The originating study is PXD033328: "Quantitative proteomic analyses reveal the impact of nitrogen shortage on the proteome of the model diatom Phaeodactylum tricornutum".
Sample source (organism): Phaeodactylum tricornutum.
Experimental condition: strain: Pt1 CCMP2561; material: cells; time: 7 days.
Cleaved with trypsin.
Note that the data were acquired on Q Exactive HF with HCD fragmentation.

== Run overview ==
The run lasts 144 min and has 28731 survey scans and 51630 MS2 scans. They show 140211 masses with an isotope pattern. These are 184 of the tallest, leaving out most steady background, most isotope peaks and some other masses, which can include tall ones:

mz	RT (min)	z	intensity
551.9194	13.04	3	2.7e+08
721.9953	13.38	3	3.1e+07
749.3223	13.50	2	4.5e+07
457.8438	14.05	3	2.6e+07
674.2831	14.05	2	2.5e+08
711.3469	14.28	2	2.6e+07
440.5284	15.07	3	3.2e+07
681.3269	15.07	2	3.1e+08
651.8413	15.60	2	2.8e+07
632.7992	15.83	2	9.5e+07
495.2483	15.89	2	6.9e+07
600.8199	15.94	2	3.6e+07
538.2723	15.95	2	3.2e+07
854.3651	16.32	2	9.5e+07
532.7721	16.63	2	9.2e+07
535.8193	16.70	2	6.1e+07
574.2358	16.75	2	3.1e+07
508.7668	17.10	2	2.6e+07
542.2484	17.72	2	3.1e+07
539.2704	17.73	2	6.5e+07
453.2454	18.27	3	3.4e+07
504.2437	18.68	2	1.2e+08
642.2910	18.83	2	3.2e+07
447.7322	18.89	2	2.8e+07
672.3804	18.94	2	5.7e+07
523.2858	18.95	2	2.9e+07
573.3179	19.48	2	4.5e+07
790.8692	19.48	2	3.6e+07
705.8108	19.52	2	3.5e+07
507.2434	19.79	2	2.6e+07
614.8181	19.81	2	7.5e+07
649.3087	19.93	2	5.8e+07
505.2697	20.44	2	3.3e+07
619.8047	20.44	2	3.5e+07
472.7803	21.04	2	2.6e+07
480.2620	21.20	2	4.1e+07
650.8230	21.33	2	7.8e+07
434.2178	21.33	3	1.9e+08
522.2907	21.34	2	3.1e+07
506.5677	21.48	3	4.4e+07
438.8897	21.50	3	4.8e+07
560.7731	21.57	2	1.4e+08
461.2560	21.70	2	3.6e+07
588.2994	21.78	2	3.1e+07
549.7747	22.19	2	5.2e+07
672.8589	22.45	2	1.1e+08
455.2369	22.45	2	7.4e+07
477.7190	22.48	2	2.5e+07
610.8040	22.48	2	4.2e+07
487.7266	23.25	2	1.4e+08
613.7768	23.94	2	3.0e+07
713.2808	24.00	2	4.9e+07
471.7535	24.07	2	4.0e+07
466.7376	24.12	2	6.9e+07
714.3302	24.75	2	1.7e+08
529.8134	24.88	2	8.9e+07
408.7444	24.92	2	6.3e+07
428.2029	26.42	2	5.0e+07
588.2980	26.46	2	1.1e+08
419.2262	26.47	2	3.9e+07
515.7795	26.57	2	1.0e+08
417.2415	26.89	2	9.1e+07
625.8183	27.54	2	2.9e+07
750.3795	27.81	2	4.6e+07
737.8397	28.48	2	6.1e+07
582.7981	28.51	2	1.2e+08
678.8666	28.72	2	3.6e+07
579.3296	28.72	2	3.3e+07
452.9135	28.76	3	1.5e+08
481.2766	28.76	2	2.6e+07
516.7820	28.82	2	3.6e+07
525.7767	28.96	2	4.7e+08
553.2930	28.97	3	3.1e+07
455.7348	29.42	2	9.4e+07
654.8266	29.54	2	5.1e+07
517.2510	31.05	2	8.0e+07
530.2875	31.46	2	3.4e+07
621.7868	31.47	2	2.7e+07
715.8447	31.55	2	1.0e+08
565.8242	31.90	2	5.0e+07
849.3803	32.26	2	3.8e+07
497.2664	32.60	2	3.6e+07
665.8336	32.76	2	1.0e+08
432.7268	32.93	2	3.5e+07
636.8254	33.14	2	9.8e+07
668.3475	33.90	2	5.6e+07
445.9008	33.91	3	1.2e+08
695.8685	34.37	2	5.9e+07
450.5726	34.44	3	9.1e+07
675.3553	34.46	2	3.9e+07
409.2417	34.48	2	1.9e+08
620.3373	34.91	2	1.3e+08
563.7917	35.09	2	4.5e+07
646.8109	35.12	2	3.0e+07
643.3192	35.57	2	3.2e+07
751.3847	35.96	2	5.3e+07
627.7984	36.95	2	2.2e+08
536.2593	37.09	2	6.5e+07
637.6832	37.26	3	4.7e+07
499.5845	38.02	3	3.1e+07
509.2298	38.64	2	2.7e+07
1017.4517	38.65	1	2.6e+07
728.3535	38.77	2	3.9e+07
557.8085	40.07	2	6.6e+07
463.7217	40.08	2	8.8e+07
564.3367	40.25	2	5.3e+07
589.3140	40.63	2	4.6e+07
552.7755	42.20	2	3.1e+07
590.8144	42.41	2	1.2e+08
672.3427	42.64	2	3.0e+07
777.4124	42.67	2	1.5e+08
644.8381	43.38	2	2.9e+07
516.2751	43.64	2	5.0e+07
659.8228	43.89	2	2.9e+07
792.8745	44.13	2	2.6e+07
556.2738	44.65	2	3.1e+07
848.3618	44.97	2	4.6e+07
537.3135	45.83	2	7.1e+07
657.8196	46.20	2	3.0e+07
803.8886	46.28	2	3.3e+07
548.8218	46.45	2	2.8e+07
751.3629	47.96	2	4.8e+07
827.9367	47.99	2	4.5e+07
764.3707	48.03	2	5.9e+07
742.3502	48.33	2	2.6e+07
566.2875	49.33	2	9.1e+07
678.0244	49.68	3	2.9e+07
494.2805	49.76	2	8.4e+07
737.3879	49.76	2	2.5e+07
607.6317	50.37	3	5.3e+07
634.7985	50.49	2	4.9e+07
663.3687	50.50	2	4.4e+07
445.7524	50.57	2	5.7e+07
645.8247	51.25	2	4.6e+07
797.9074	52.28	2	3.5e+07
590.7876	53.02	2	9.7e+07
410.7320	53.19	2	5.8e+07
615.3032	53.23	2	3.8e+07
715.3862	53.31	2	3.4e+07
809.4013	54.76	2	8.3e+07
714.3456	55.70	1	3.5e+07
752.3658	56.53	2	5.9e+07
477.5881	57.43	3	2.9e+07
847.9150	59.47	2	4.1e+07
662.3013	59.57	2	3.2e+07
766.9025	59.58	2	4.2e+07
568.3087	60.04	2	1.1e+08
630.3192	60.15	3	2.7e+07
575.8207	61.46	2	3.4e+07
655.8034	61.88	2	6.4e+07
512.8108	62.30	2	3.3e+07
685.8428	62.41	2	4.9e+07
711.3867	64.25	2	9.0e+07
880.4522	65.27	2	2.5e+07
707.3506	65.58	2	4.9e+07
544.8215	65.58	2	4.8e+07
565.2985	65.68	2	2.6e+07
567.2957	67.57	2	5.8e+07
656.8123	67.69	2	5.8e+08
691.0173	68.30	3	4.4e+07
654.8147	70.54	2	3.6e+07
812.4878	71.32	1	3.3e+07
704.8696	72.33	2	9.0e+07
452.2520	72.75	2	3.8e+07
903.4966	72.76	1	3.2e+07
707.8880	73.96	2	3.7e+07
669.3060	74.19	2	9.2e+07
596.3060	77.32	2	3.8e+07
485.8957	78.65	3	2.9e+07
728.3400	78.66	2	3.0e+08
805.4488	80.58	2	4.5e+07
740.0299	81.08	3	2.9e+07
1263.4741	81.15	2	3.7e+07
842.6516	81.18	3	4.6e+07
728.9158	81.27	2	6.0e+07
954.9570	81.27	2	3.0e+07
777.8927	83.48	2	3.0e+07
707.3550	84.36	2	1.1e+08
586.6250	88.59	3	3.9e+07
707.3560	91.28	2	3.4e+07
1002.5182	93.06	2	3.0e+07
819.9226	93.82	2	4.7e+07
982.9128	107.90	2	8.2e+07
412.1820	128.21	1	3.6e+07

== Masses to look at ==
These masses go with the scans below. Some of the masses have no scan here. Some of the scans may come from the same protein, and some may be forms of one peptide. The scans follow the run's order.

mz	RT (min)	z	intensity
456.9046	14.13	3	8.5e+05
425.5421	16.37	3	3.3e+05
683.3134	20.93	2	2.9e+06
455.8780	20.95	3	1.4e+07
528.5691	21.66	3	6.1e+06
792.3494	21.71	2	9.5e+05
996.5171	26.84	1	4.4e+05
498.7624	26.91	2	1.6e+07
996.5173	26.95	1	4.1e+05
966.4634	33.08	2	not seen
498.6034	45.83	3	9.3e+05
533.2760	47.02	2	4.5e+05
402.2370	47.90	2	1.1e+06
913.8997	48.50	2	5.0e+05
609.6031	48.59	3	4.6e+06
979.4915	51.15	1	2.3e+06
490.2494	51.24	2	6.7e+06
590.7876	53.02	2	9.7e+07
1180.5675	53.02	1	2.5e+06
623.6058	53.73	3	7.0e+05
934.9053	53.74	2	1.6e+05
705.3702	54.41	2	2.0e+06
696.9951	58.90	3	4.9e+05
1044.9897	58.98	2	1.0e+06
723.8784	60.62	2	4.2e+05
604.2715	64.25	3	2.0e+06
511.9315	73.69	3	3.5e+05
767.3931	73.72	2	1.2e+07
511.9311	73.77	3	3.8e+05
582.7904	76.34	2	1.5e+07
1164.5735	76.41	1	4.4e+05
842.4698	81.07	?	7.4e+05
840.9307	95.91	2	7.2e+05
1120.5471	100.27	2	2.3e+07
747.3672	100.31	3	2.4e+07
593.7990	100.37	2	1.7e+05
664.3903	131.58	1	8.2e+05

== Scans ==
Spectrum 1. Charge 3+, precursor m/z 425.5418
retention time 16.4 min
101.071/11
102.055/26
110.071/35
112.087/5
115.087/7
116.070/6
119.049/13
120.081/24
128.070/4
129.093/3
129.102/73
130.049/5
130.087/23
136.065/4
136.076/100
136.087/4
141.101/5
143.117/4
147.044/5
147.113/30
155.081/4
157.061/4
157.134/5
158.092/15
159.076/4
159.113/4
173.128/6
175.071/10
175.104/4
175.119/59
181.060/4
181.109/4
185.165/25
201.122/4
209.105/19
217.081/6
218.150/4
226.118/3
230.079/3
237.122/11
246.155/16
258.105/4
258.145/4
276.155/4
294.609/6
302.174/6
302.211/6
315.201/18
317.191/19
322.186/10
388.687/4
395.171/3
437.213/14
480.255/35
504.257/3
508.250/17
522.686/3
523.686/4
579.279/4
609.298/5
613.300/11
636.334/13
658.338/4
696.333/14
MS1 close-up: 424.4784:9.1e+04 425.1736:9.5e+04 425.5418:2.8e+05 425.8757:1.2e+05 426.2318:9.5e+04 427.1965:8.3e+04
Likeliest peptide: HAIDAASEYAAR
Confidence: 99%
Source protein: NAD-dependent epimerase/dehydratase domain-containing protein (PTTT1_LOCUS55509, A0A8J9XAW4)
Fragment ions: y1 175.119, y2 246.155, y3 317.191, y4 480.255, y5 609.298, y6 696.333, b2 209.105, b3 322.186, b4 437.213, b5 508.250, y1-NH3 158.092, a2 181.109, int. AS 159.076, int. SE 217.081, int. DAA 258.105, imm E 102.055, imm H 110.071, imm R-NH3 112.087, imm Y 136.076

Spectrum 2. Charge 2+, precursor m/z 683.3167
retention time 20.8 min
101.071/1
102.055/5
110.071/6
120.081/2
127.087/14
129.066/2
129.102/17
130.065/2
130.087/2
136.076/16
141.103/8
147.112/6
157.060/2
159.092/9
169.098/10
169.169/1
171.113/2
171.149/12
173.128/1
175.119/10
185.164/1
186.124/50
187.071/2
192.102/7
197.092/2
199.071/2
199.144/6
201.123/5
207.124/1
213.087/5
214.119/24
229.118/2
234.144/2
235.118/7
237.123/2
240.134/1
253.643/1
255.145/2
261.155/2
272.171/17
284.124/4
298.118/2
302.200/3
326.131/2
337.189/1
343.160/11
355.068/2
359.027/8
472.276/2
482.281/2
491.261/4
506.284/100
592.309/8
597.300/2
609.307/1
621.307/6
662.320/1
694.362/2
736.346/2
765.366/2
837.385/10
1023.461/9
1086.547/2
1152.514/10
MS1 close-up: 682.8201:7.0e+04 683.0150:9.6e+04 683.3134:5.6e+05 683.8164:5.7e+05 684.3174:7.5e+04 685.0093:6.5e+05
Likeliest peptide: NVEWTDDPHPR
Confidence: 99%
Source protein: Multifunctional fusion protein (rbcS, A0T0E2)
Fragment ions: y1 175.119, y2 272.171, y4 506.284, y5 621.307, y6 736.346, y7 837.385, y8 1023.461, y9 1152.514, b2 214.119, b3 343.160, y2-NH3 255.145, b2-NH3 197.092, b3-NH3 326.131, a2 186.124, int. VE-CO 201.123, int. PH-CO 207.124, int. DP 213.087, int. VE 229.118, int. PH 235.118, imm E 102.055, imm H 110.071, imm W 159.092

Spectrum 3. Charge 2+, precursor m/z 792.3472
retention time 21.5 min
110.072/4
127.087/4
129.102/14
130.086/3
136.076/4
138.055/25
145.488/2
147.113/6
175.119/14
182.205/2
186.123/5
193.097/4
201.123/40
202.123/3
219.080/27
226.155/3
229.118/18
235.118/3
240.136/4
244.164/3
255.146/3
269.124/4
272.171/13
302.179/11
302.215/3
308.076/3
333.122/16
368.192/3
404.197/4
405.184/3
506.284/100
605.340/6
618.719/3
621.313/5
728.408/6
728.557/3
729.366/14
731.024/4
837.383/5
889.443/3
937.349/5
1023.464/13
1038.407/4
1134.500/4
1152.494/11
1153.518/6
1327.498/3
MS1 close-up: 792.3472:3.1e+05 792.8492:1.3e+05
Relative to scan 2, the neutral mass is about 218.06 Da heavier. The peaks in common include scan 2's y1, y2, y4, y5, y7, y8 and y9.
Likeliest peptide: AM[+15.9949]NVEWTDDPHPR
Confidence: 99%
Source protein: Multifunctional fusion protein (rbcS, A0T0E2)
Fragment ions: y1 175.119, y2 272.171, y4 506.284, y5 621.313, y7 837.383, y8 1023.464, y9 1152.494, b2 219.080, b3 333.122, y2-NH3 255.146, y9-H2O 1134.500, b3-CH4SO 269.124, b4-CH4SO 368.192, int. VE-CO 201.123, int. VE 229.118, int. PH 235.118, imm H 110.072

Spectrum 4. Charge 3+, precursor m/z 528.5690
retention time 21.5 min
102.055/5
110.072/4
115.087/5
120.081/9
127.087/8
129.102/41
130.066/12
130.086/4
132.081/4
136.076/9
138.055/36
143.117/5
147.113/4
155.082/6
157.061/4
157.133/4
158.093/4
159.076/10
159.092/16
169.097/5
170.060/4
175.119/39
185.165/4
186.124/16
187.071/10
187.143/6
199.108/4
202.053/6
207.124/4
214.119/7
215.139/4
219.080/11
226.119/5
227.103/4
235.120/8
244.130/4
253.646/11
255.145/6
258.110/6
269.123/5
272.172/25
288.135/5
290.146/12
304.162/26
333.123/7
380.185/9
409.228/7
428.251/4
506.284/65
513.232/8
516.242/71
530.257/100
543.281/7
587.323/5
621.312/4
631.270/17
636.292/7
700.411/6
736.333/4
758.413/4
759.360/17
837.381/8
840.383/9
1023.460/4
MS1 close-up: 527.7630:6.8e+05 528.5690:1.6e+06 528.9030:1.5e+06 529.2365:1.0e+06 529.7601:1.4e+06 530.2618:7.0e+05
The same neutral mass as scan 3, at another charge and at about the same time. The peaks in common include scan 3's b2, b3, y1, y2, y4, y5, y7 and y8.
Likeliest peptide: AM[+15.9949]NVEWTDDPHPR
Confidence: 99%
Source protein: Multifunctional fusion protein (rbcS, A0T0E2)
Fragment ions: y1 175.119, y2 272.172, y3 409.228, y4 506.284, y4 2+ 253.646, y5 621.312, y6 736.333, y7 837.381, y8 1023.460, b2 219.080, b3 333.123, y1-NH3 158.093, y2-NH3 255.145, b2-CH4SO 155.082, b3-CH4SO 269.123, int. VEWT 516.242, imm E 102.055, imm H 110.072, imm W 159.092

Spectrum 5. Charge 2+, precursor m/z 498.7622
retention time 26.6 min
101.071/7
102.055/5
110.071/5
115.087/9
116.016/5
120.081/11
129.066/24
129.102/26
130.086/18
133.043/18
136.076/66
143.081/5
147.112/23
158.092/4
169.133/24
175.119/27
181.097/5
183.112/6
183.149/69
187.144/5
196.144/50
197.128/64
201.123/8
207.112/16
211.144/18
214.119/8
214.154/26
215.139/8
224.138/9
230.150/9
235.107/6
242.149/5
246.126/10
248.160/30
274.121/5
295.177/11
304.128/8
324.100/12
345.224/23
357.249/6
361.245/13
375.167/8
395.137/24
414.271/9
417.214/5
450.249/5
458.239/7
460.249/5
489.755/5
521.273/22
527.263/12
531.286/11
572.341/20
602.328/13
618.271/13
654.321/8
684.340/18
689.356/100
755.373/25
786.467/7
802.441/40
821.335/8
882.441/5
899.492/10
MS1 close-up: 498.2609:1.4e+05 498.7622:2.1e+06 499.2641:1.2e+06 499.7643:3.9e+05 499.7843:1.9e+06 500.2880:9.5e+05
Likeliest peptide: QIAYC[+57.0215]ITK
Confidence: 99%
Source protein: Multifunctional fusion protein (rbcS, A0T0E2)
Fragment ions: y1 147.112, y2 248.160, y3 361.245, y4 521.273, y5 684.340, y6 755.373, b2 242.149, y1-H2O 129.102, y1-NH3 130.086, y2-H2O 230.150, b2-H2O 224.138, b3-H2O 295.177, b4-H2O 458.239, b5-H2O 618.271, a1 101.071, a2 214.154, precursor-H2O 2+ 489.755, int. C[+57.0215]IT 375.167, int. AYC[+57.0215] 395.137, imm C(cam) 133.043, imm Y 136.076

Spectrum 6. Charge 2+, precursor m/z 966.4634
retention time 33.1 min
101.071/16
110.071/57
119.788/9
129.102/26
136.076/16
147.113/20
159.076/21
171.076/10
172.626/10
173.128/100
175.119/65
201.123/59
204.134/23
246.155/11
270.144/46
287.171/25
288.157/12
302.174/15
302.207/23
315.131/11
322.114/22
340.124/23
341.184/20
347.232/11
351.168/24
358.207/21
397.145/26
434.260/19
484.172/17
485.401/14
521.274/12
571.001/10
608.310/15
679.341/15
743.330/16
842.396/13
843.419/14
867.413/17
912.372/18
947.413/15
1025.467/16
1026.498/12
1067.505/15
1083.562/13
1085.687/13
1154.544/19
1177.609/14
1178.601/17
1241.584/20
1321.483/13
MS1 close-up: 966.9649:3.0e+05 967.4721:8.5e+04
Likeliest peptide: TVSASSSASSSIM[+15.9949]NTASSIK
Confidence: 90%
Source protein: NAD-dependent epimerase/dehydratase domain-containing protein (PTTT1_LOCUS55509, A0A8J9XAW4)
Fragment ions: y1 147.113, y3 347.232, y4 434.260, y8 867.413, y12 1241.584, b2 201.123, b3 288.157, y1-H2O 129.102, y12-CH4SO 1177.609, b3-H2O 270.144, b4-H2O 341.184, a2 173.128

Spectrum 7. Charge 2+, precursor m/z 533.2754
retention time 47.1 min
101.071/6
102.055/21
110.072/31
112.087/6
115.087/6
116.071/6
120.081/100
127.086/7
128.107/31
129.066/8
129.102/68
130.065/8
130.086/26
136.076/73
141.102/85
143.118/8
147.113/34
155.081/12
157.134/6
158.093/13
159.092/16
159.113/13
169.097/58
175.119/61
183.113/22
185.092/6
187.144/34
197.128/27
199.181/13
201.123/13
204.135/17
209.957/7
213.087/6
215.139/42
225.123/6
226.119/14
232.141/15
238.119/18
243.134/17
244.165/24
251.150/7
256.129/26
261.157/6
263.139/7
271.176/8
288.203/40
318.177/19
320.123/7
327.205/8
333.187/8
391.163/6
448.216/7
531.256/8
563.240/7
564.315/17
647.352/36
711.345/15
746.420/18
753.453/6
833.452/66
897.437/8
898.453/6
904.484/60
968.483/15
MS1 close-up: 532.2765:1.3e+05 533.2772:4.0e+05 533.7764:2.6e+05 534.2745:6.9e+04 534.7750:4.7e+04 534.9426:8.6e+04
Likeliest peptide: PASVM[+15.9949]FELR
Confidence: 99%
Source protein: Multifunctional fusion protein (rbcS, A0T0E2)
Fragment ions: y1 175.119, y2 288.203, y4 564.315, y5 711.345, y8 968.483, b2 169.097, b3 256.129, y1-NH3 158.093, y2-NH3 271.176, y5-CH4SO 647.352, y6-CH4SO 746.420, y7-CH4SO 833.452, y8-CH4SO 904.484, b3-H2O 238.119, a2 141.102, imm E 102.055, imm R-NH3 112.087, imm F 120.081

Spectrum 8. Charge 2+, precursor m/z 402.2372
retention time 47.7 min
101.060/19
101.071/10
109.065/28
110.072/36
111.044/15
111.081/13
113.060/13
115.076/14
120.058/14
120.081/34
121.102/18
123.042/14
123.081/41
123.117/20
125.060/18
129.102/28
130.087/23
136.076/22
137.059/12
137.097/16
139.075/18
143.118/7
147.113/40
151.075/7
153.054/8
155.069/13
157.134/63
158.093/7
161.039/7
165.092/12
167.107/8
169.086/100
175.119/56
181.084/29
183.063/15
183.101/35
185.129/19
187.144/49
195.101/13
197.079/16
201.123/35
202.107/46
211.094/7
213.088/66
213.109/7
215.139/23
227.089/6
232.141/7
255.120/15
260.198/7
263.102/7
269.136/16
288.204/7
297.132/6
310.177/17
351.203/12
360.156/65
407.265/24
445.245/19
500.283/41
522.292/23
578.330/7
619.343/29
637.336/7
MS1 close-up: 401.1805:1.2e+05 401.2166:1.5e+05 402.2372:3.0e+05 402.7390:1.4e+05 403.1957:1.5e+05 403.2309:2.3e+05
Likeliest peptide: LAPDFLK
Confidence: 80%
Source protein: NAD-dependent epimerase/dehydratase domain-containing protein (PTTT1_LOCUS55509, A0A8J9XAW4), if the peptide is right
Fragment ions: y1 147.113, y2 260.198, y3 407.265, y4 522.292, y5 619.343, y5 2+ 310.177, b2 185.129, y1-H2O 129.102, y1-NH3 130.087, a2 157.134, imm F 120.081

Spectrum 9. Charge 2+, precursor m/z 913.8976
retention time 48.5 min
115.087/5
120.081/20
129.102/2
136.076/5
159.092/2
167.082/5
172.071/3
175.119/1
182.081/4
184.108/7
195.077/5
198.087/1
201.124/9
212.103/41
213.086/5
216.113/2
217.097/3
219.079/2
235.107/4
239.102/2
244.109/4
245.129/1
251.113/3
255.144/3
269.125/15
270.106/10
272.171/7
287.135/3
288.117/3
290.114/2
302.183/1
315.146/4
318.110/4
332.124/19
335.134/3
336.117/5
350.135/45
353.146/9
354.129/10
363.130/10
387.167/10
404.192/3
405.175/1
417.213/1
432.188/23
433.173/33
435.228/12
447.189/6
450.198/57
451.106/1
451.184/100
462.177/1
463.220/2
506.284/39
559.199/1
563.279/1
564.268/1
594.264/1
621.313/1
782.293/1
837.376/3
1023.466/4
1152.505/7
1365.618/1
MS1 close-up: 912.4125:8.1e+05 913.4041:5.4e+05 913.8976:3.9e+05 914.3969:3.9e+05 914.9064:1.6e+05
Against scan 4, the neutral mass is about 243.10 Da heavier. Recurring here: scan 4's y1, y2, y4, y5, y7 and y8. Shifted by that mass: scan 4's b2 to 462.177 (b4 here).
Likeliest peptide: GWAM[+15.9949]NVEWTDDPHPR
Confidence: 90%
Source protein: Multifunctional fusion protein (rbcS, A0T0E2)
Fragment ions: y1 175.119, y2 272.171, y4 506.284, y5 621.313, y7 837.376, y8 1023.466, y9 1152.505, y11 1365.618, b2 244.109, b3 315.146, b4 462.177, y2-NH3 255.144, b5-NH3 559.199, a2 216.113, imm W 159.092

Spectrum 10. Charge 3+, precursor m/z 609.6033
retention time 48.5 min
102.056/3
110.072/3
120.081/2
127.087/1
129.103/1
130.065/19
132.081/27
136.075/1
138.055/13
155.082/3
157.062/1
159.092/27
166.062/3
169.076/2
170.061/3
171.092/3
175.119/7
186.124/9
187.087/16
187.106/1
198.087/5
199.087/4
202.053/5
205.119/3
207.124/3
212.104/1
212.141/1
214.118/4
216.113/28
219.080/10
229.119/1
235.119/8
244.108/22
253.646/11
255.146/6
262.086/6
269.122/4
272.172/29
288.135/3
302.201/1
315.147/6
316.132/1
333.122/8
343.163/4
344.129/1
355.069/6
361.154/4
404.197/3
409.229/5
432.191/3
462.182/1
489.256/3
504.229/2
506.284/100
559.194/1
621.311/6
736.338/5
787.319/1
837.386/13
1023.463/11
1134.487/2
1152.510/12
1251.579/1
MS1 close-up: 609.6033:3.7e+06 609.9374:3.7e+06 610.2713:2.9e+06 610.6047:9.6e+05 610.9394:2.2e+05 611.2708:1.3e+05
Same neutral mass as scan 9, at another charge and at about the same time. The peaks in common include scan 9's b4, y1, y2, y4, y5, y7, y8 and y9.
Likeliest peptide: GWAM[+15.9949]NVEWTDDPHPR
Confidence: 99%
Source protein: Multifunctional fusion protein (rbcS, A0T0E2)
Fragment ions: y1 175.119, y2 272.172, y3 409.229, y3 2+ 205.119, y4 506.284, y4 2+ 253.646, y5 621.311, y6 736.338, y7 837.386, y8 1023.463, y9 1152.510, y10 1251.579, b2 244.108, b3 315.147, b4 462.182, y2-NH3 255.146, y4-NH3 489.256, b5-NH3 559.194, a2 216.113, int. NV-CO 186.124, int. PH-CO 207.124, int. NV 214.118, int. AM[+15.9949] 219.080, int. VE 229.119, int. PH 235.119, int. M[+15.9949]N 262.086, int. WT 288.135, int. EW 316.132, int. AM[+15.9949]N 333.122, int. NVE 343.163, int. M[+15.9949]NV 361.154, int. AM[+15.9949]NV 432.191, imm E 102.056, imm H 110.072, imm W 159.092

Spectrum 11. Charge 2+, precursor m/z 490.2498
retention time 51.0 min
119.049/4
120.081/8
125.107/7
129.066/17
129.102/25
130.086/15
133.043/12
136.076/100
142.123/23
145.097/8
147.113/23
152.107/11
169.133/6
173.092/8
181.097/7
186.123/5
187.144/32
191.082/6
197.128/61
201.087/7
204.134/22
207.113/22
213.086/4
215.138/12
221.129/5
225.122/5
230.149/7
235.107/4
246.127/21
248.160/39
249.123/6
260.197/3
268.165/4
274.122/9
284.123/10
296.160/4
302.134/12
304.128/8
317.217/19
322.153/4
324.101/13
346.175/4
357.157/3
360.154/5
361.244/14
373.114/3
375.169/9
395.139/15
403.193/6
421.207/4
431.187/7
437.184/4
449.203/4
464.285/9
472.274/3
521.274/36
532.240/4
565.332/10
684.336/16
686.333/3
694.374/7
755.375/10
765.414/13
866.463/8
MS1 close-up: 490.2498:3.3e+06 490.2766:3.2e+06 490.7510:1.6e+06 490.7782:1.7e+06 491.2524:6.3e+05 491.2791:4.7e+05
Against scan 5, the neutral mass is about 17.02 Da lighter. Shared peaks include scan 5's y1, y2, y3, y4, y5 and y6. Shifted by that mass: that scan's b2 to 225.122.
Likeliest peptide: [-17.0265]-QIAYC[+57.0215]ITK
Confidence: 99%
Source protein: Multifunctional fusion protein (rbcS, A0T0E2)
Fragment ions: y1 147.113, y2 248.160, y3 361.244, y4 521.274, y5 684.336, y6 755.375, b2 225.122, b3 296.160, y1-H2O 129.102, y1-NH3 130.086, y2-H2O 230.149, b2-H2O 207.113, a2 197.128, a3 268.165, int. AY 235.107, int. C[+57.0215]I-CO 246.127, int. C[+57.0215]I 274.122, int. YC[+57.0215] 324.101, int. C[+57.0215]IT-H2O 357.157, int. C[+57.0215]IT 375.169, int. AYC[+57.0215] 395.139, int. YC[+57.0215]I 437.184, imm C(cam) 133.043, imm Y 136.076
Probable co-eluting peptide: LTAETFLGK/2 at m/z 490.28, with y2 204.134, b2 215.138, y3 317.217, y4 464.285, y5 565.332, y6 694.374, y7 765.414, y8 866.463

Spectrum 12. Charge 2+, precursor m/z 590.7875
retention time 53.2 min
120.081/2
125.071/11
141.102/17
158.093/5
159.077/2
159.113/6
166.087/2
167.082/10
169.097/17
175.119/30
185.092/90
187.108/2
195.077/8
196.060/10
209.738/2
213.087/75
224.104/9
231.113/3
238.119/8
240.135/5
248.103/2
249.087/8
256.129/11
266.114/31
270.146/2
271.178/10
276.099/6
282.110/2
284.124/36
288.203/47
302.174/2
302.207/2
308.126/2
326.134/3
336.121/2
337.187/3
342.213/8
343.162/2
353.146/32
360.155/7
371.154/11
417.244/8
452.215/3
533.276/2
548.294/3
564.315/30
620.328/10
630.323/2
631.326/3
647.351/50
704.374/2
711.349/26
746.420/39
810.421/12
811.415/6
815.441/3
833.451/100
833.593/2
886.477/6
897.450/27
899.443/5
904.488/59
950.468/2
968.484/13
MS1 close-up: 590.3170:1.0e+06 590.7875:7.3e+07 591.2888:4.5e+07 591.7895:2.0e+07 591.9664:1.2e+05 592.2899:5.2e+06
Relative to scan 7, the neutral mass is about 115.02 Da heavier. Recurring here: that scan's y1, y2, y4, y5 and y8. Shifted by that mass: scan 7's b2 to 284.124 (b3 here), b3 to 371.154 (b4 here).
Likeliest peptide: DPASVM[+15.9949]FELR
Confidence: 99%
Source protein: Multifunctional fusion protein (rbcS, A0T0E2)
Fragment ions: y1 175.119, y2 288.203, y3 417.244, y4 564.315, y5 711.349, y6 810.421, y7 897.450, y8 968.484, y9 2+ 533.276, b2 213.087, b3 284.124, b4 371.154, y1-NH3 158.093, y2-NH3 271.178, y5-CH4SO 647.351, y6-CH4SO 746.420, y7-CH4SO 833.451, y8-CH4SO 904.488, y8-H2O 950.468, b2-H2O 195.077, b3-H2O 266.114, b4-H2O 353.146, b5-H2O 452.215, a2 185.092, a3 256.129, a4 343.162, int. PA-CO 141.102, int. AS 159.077, int. SV-CO 159.113, int. PA 169.097, int. SV 187.108, imm F 120.081

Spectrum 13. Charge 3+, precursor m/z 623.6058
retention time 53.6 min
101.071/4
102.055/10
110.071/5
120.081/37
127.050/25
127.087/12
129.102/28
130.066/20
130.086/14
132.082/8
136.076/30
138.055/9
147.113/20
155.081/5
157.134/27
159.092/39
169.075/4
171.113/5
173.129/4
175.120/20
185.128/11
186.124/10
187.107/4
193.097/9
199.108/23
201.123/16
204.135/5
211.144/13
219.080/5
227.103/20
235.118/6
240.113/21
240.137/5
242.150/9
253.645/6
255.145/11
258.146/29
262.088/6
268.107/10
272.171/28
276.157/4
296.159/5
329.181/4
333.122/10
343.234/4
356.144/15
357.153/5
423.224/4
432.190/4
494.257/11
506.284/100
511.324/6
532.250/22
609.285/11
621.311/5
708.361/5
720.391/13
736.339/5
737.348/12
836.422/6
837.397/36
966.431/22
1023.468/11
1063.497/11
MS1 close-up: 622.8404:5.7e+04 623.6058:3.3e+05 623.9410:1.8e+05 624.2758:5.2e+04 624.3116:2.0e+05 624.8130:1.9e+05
Compared with scan 10, this peptide measures about 42.01 Da heavier. Recurring here: that scan's y1, y2, y4, y4 2+, y5, y6 and y8. Shifted by that mass: scan 10's b3 to 357.153.
Likeliest peptide: [+42.0106]-GWAM[+15.9949]NVEWTDDPHPR
Confidence: 85%
Source protein: Multifunctional fusion protein (rbcS, A0T0E2)
Fragment ions: y1 175.120, y2 272.171, y4 506.284, y4 2+ 253.645, y5 621.311, y6 736.339, y8 1023.468, b3 357.153, y2-NH3 255.145, b2-H2O 268.107, int. AM[+15.9949]N 333.122, int. AM[+15.9949]NV 432.190, imm E 102.055, imm H 110.071, imm W 159.092

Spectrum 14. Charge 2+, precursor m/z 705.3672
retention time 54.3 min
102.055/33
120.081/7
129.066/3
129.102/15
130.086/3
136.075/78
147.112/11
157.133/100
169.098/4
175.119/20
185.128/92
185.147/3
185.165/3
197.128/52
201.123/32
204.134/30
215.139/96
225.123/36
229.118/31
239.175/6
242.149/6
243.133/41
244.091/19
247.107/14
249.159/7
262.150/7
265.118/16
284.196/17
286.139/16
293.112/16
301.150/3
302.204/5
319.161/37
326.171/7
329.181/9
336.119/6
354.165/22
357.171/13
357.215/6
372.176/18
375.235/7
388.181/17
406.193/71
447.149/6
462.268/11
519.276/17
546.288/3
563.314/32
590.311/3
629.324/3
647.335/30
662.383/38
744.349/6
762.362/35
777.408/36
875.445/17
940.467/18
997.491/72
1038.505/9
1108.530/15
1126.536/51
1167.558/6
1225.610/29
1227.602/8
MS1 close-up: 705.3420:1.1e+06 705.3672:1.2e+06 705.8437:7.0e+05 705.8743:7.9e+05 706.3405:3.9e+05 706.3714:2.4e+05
Likeliest peptide: AIVEGYDVTSLSR
Confidence: 99%
Source protein: NAD-dependent epimerase/dehydratase domain-containing protein (PTTT1_LOCUS55509, A0A8J9XAW4)
Fragment ions: y1 175.119, y2 262.150, y3 375.235, y4 462.268, y5 563.314, y6 662.383, y7 777.408, y8 940.467, y9 997.491, y10 1126.536, y11 1225.610, b2 185.128, b3 284.196, y5-NH3 546.288, y10-H2O 1108.530, a2 157.133, int. VT 201.123, int. VE 229.118, int. VEG 286.139, int. GYD 336.119, imm E 102.055, imm Y 136.075

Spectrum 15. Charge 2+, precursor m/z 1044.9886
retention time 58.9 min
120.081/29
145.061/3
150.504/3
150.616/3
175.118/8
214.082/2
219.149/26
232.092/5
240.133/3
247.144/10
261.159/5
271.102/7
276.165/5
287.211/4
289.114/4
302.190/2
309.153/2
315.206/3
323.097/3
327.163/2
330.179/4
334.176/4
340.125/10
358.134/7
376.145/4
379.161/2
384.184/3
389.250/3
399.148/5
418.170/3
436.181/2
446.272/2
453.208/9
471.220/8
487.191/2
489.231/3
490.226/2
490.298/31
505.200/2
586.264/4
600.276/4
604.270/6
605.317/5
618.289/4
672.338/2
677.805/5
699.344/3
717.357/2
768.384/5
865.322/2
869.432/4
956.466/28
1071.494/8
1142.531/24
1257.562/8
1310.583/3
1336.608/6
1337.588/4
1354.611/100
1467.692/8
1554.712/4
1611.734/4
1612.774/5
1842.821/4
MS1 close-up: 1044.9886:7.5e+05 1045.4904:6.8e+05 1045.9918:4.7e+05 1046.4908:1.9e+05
Likeliest peptide: FVSGSGSLPDADSTYDTITR
Confidence: 99%
Source protein: NAD-dependent epimerase/dehydratase domain-containing protein (PTTT1_LOCUS55509, A0A8J9XAW4)
Fragment ions: y1 175.118, y2 276.165, y3 389.250, y4 490.298, y5 605.317, y6 768.384, y7 869.432, y8 956.466, y9 1071.494, y10 1142.531, y11 1257.562, y12 1354.611, y12 2+ 677.805, y13 1467.692, y14 1554.712, y15 1611.734, y18 1842.821, b2 247.144, b3 334.176, y12-H2O 1336.608, y12-NH3 1337.588, b7-H2O 604.270, b8-H2O 717.357, a2 219.149, int. SG 145.061, int. SGS-H2O 214.082, int. SGS 232.092, int. SGSG 289.114, int. PDAD 399.148, imm F 120.081

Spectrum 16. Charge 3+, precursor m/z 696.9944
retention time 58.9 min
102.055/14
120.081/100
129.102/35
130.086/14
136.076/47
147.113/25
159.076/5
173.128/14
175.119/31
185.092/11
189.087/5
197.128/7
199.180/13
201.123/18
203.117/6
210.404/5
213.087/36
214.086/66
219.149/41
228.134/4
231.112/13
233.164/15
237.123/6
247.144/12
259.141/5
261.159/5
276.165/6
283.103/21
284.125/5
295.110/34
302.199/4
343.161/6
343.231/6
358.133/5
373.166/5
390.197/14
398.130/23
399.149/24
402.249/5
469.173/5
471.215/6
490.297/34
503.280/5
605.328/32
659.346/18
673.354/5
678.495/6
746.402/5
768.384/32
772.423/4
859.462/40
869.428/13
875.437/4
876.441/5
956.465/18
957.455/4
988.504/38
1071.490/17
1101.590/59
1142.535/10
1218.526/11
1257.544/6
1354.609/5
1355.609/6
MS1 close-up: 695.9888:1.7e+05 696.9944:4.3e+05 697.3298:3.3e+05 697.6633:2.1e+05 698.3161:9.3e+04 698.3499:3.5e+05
The same neutral mass as scan 15, in a different charge state and at about the same time. Recurring here: scan 15's y5, y6, y7, y8, y9, y10, y11 and y12.
Likeliest peptide: FVSGSGSLPDADSTYDTITR
Confidence: 99%
Source protein: NAD-dependent epimerase/dehydratase domain-containing protein (PTTT1_LOCUS55509, A0A8J9XAW4)
Fragment ions: y1 175.119, y2 276.165, y4 490.297, y5 605.328, y6 768.384, y7 869.428, y8 956.465, y9 1071.490, y10 1142.535, y11 1257.544, y12 1354.609, b2 247.144, y2-NH3 259.141, a2 219.149, int. PDA 284.125, int. PDAD 399.149, imm F 120.081, imm Y 136.076, y12 13C 1355.609

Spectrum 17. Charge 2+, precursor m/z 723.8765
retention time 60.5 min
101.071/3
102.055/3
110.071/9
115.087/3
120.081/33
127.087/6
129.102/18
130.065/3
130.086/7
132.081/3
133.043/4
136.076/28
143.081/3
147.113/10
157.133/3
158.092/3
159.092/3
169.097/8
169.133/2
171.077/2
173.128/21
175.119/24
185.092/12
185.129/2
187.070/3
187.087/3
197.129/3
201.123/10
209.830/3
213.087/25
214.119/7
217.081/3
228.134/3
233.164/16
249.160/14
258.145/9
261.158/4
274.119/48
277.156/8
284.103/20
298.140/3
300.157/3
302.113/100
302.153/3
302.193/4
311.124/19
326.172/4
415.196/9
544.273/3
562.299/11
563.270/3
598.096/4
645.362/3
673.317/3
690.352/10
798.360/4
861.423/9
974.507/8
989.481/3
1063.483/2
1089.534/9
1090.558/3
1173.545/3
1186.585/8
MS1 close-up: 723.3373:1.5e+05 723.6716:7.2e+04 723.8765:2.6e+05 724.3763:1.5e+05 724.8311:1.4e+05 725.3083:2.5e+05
Likeliest peptide: FLPDLTDQQIEK
Confidence: 95%
Source protein: Multifunctional fusion protein (rbcS, A0T0E2)
Fragment ions: y1 147.113, y7 861.423, y8 974.507, y9 1089.534, y10 1186.585, b2 261.158, y1-H2O 129.102, y1-NH3 130.086, y2-H2O 258.145, a2 233.164, imm Q 101.071, imm E 102.055, imm F 120.081

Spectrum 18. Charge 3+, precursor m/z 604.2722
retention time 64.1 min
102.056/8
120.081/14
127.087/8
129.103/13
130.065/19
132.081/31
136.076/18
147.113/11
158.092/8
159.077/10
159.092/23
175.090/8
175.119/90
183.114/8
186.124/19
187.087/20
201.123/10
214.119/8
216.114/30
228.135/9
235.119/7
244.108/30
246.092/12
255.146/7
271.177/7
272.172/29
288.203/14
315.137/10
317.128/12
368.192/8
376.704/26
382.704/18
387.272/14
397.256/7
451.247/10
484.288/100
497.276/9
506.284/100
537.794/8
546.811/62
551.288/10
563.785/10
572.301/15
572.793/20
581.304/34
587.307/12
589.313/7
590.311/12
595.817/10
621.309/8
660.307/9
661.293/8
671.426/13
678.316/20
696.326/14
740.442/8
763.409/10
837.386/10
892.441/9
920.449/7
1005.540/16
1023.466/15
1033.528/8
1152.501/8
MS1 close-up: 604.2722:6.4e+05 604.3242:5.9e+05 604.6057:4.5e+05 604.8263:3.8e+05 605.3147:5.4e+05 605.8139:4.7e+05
Against scan 9, this peptide measures about 15.99 Da lighter. Shared peaks include scan 9's b2, y1, y2, y4, y5, y7, y8 and y9.
Likeliest peptide: GWAMNVEWTDDPHPR
Confidence: 99%
Source protein: Multifunctional fusion protein (rbcS, A0T0E2)
Fragment ions: y1 175.119, y2 272.172, y4 506.284, y5 621.309, y7 837.386, y8 1023.466, y9 1152.501, b2 244.108, y1-NH3 158.092, y2-NH3 255.146, a2 216.114, int. AMN 317.128, imm E 102.056, imm W 159.092

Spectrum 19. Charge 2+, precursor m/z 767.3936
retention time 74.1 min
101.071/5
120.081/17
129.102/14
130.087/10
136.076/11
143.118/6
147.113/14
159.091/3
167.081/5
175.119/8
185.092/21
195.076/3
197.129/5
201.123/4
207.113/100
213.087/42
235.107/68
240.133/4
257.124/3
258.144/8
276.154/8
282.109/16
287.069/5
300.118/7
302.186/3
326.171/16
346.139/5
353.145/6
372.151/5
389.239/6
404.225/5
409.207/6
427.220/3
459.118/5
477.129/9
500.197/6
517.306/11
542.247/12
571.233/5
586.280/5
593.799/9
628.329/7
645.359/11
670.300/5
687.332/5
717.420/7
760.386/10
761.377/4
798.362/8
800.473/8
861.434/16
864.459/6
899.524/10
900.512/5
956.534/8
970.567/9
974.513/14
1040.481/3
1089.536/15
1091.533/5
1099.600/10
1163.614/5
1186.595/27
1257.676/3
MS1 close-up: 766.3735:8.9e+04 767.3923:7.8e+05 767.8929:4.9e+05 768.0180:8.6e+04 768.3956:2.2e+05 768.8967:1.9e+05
Relative to scan 17, the neutral mass is about 87.03 Da heavier. Recurring here: scan 17's y1, y7, y8, y9 and y10.
Likeliest peptide: SFLPDLTDQQIEK
Confidence: 99%
Source protein: Multifunctional fusion protein (rbcS, A0T0E2)
Fragment ions: y1 147.113, y2 276.154, y3 389.239, y4 517.306, y5 645.359, y6 760.386, y7 861.434, y8 974.513, y9 1089.536, y10 1186.595, y10 2+ 593.799, b2 235.107, y1-H2O 129.102, y1-NH3 130.087, y2-H2O 258.144, y5-NH3 628.329, a2 207.113, int. PD-CO 185.092, int. PD 213.087, int. QQ 257.124, int. LPD 326.171, int. DQQ 372.151, int. PDLT 427.220, int. PDLTD 542.247, int. PDLTDQ 670.300, imm Q 101.071, imm F 120.081

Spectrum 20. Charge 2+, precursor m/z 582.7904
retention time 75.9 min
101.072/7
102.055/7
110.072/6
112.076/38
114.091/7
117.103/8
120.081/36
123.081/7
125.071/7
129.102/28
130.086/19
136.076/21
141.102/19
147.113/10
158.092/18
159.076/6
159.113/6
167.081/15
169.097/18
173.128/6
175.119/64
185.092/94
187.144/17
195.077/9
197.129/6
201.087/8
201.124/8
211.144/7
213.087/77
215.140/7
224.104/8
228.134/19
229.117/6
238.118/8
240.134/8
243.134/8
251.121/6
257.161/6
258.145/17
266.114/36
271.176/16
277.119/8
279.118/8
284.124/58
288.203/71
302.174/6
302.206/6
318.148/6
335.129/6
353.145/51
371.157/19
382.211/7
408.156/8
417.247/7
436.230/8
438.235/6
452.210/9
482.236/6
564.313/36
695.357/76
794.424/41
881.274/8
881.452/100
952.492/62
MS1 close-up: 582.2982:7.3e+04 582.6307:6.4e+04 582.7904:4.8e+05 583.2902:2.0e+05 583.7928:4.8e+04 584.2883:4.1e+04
Compared with scan 12, the neutral mass is about 15.99 Da lighter. Shared peaks include that scan's b2, b3, b4, y1, y2, y3 and y4. Shifted by that mass: that scan's y5 to 695.357, y6 to 794.424, y7 to 881.452, y8 to 952.492.
Likeliest peptide: DPASVMFELR
Confidence: 99%
Source protein: Multifunctional fusion protein (rbcS, A0T0E2)
Fragment ions: y1 175.119, y2 288.203, y3 417.247, y4 564.313, y5 695.357, y6 794.424, y7 881.452, y8 952.492, b2 213.087, b3 284.124, b4 371.157, y1-NH3 158.092, y2-NH3 271.176, b2-H2O 195.077, b3-H2O 266.114, b4-H2O 353.145, b5-H2O 452.210, a2 185.092, int. PA-CO 141.102, int. AS 159.076, int. PA 169.097, int. EL-CO 215.140, int. ASV-H2O 240.134, int. EL 243.134, int. MF-CO 251.121, int. ASV 258.145, int. FE 277.119, int. MF 279.118, int. SVM 318.148, int. MFE 408.156, imm E 102.055, imm F 120.081

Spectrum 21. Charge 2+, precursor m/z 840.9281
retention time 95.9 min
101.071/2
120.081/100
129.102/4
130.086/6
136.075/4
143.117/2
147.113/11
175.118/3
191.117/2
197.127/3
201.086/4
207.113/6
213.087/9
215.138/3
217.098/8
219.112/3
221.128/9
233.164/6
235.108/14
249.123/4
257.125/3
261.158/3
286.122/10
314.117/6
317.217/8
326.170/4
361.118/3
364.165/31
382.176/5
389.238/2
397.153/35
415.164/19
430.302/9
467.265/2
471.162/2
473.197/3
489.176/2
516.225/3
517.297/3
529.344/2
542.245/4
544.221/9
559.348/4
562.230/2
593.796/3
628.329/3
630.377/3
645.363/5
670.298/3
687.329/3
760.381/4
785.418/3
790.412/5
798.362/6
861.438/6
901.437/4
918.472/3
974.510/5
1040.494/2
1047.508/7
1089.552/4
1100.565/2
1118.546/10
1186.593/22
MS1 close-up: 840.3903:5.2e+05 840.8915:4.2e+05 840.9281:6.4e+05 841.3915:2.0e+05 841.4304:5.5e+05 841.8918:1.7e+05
Relative to scan 19, the neutral mass is about 147.07 Da heavier. Shared peaks include scan 19's y4, y5, y6, y7, y8, y9, y10 and y10 2+. Moved by the same mass: scan 19's b2 to 382.176 (b3 here).
Likeliest peptide: FSFLPDLTDQQIEK
Confidence: 99%
Source protein: Multifunctional fusion protein (rbcS, A0T0E2)
Fragment ions: y1 147.113, y3 389.238, y4 517.297, y5 645.363, y6 760.381, y7 861.438, y8 974.510, y9 1089.552, y10 1186.593, y10 2+ 593.796, b2 235.108, b3 382.176, y1-H2O 129.102, y1-NH3 130.086, y5-NH3 628.329, b2-H2O 217.098, b3-H2O 364.165, a2 207.113, int. LT-H2O 197.127, int. PD 213.087, int. LT 215.138, int. FL-CO 233.164, int. QQ 257.125, int. FL 261.158, int. LPD 326.170, int. TDQQ 473.197, int. PDLTD 542.245, imm Q 101.071, imm F 120.081

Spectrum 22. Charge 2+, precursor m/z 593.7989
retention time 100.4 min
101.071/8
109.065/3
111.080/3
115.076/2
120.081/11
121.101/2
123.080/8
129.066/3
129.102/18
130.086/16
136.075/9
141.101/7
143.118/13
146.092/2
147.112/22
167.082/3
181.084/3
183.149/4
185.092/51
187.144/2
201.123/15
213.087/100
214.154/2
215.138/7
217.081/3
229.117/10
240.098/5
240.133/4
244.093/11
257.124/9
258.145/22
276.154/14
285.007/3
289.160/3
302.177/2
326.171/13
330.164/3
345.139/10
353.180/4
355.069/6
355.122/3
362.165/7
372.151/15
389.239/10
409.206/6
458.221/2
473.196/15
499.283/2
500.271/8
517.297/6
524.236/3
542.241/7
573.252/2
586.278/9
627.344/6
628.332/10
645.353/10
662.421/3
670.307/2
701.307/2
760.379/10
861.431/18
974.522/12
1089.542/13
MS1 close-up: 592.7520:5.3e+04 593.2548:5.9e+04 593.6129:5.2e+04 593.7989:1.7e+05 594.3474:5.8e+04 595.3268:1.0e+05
Compared with scan 17, the neutral mass is about 260.16 Da lighter. Recurring here: that scan's y1, y7, y8 and y9.
Likeliest peptide: PDLTDQQIEK
Confidence: 99%
Source protein: Multifunctional fusion protein (rbcS, A0T0E2)
Fragment ions: y1 147.112, y2 276.154, y3 389.239, y4 517.297, y5 645.353, y6 760.379, y7 861.431, y8 974.522, y9 1089.542, b2 213.087, b3 326.171, b5 542.241, b6 670.307, y1-H2O 129.102, y1-NH3 130.086, y2-H2O 258.145, y4-H2O 499.283, y4-NH3 500.271, y5-H2O 627.344, y5-NH3 628.332, b4-H2O 409.206, b5-H2O 524.236, a2 185.092, int. LT-CO 187.144, int. DL-CO 201.123, int. LT 215.138, int. TD 217.081, int. DL 229.117, int. DQ 244.093, int. QQ 257.124, int. DLT 330.164, int. TDQ 345.139, int. DQQ 372.151, int. LTDQ 458.221, int. TDQQ 473.196, imm Q 101.071

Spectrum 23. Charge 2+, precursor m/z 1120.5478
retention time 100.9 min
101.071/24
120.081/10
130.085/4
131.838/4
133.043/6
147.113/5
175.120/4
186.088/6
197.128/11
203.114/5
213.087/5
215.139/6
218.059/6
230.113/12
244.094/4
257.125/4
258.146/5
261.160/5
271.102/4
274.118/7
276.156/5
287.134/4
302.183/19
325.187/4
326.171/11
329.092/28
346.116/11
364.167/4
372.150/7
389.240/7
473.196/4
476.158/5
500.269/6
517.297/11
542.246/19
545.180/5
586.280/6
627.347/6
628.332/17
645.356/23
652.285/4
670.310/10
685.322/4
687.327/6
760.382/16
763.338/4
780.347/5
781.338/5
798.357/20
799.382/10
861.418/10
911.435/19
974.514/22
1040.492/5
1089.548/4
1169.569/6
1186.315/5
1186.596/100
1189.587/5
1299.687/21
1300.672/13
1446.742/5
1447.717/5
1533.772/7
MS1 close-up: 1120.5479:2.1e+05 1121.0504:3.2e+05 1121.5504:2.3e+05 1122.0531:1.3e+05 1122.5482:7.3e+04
Relative to scan 21, the neutral mass is about 559.24 Da heavier. Recurring here: that scan's y1, y3, y4, y5, y6, y8, y9 and y10.
Likeliest peptide: LTQGC[+57.0215]FSFLPDLTDQQIEK
Confidence: 99%
Source protein: Multifunctional fusion protein (rbcS, A0T0E2)
Fragment ions: y1 147.113, y2 276.156, y3 389.240, y4 517.297, y5 645.356, y6 760.382, y8 974.514, y9 1089.548, y10 1186.596, y11 1299.687, y12 1446.742, y13 1533.772, b2 215.139, y1-NH3 130.085, y2-H2O 258.146, y4-NH3 500.269, y5-H2O 627.347, y5-NH3 628.332, y10-NH3 1169.569, b2-H2O 197.128, b3-H2O 325.187, b3-NH3 326.171, int. QG 186.088, int. PD 213.087, int. GC[+57.0215] 218.059, int. TQ 230.113, int. DQ 244.094, int. QQ 257.125, int. FL 261.160, int. TQG 287.134, int. QGC[+57.0215] 346.116, int. DQQ 372.150, int. TDQQ 473.196, int. PDLTD 542.246, imm Q 101.071, imm F 120.081, imm C(cam) 133.043

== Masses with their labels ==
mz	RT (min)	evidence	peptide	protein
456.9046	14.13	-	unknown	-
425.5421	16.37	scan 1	HAIDAASEYAAR	NAD-dependent epimerase/dehydratase domain-containing protein (A0A8J9XAW4)
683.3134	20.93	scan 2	NVEWTDDPHPR	rbcS
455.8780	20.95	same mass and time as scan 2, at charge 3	NVEWTDDPHPR	rbcS
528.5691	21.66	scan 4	AM[+15.9949]NVEWTDDPHPR	rbcS
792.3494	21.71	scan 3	AM[+15.9949]NVEWTDDPHPR	rbcS
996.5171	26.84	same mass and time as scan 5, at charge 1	QIAYC[+57.0215]ITK	rbcS
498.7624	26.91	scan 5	QIAYC[+57.0215]ITK	rbcS
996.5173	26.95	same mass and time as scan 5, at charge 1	QIAYC[+57.0215]ITK	rbcS
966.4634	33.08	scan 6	TVSASSSASSSIM[+15.9949]NTASSIK	NAD-dependent epimerase/dehydratase domain-containing protein (A0A8J9XAW4)
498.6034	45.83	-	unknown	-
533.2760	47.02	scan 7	PASVM[+15.9949]FELR	rbcS
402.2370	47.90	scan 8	LAPDFLK (uncertain)	NAD-dependent epimerase/dehydratase domain-containing protein (A0A8J9XAW4), if the peptide is right
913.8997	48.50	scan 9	GWAM[+15.9949]NVEWTDDPHPR	rbcS
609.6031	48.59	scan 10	GWAM[+15.9949]NVEWTDDPHPR	rbcS
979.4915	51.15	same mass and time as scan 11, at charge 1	[-17.0265]-QIAYC[+57.0215]ITK	rbcS
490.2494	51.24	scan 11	[-17.0265]-QIAYC[+57.0215]ITK	rbcS
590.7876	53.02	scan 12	DPASVM[+15.9949]FELR	rbcS
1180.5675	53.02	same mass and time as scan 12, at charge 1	DPASVM[+15.9949]FELR	rbcS
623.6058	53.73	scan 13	[+42.0106]-GWAM[+15.9949]NVEWTDDPHPR	rbcS
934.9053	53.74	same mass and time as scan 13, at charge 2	[+42.0106]-GWAM[+15.9949]NVEWTDDPHPR	rbcS
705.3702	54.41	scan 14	AIVEGYDVTSLSR	NAD-dependent epimerase/dehydratase domain-containing protein (A0A8J9XAW4)
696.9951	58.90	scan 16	FVSGSGSLPDADSTYDTITR	NAD-dependent epimerase/dehydratase domain-containing protein (A0A8J9XAW4)
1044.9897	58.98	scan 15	FVSGSGSLPDADSTYDTITR	NAD-dependent epimerase/dehydratase domain-containing protein (A0A8J9XAW4)
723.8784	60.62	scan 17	FLPDLTDQQIEK	rbcS
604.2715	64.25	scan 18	GWAMNVEWTDDPHPR	rbcS
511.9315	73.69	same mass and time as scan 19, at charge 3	SFLPDLTDQQIEK	rbcS
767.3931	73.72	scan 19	SFLPDLTDQQIEK	rbcS
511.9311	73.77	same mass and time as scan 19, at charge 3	SFLPDLTDQQIEK	rbcS
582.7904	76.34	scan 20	DPASVMFELR	rbcS
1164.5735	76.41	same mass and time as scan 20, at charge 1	DPASVMFELR	rbcS
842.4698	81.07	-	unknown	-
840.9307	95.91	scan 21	FSFLPDLTDQQIEK	rbcS
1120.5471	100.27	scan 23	LTQGC[+57.0215]FSFLPDLTDQQIEK	rbcS
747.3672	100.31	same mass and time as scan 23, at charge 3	LTQGC[+57.0215]FSFLPDLTDQQIEK	rbcS
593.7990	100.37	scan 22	PDLTDQQIEK	rbcS
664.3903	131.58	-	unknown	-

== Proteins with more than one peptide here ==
- Scans 1, 6, 14, 15 and 16: 4 peptides of NAD-dependent epimerase/dehydratase domain-containing protein (PTTT1_LOCUS55509, A0A8J9XAW4). These scans cover residues 74-86, 98-117, 163-182 and 187-198 of its 329 residues. Scan 8 may belong here too.
- Scans 2, 3, 4, 5, 7, 9, 10, 11, 12, 13, 17, 18, 19, 20, 21, 22 and 23: 11 peptides of Multifunctional fusion protein (rbcS, A0T0E2). These scans cover residues 3-44 and 60-69 of its 139 residues.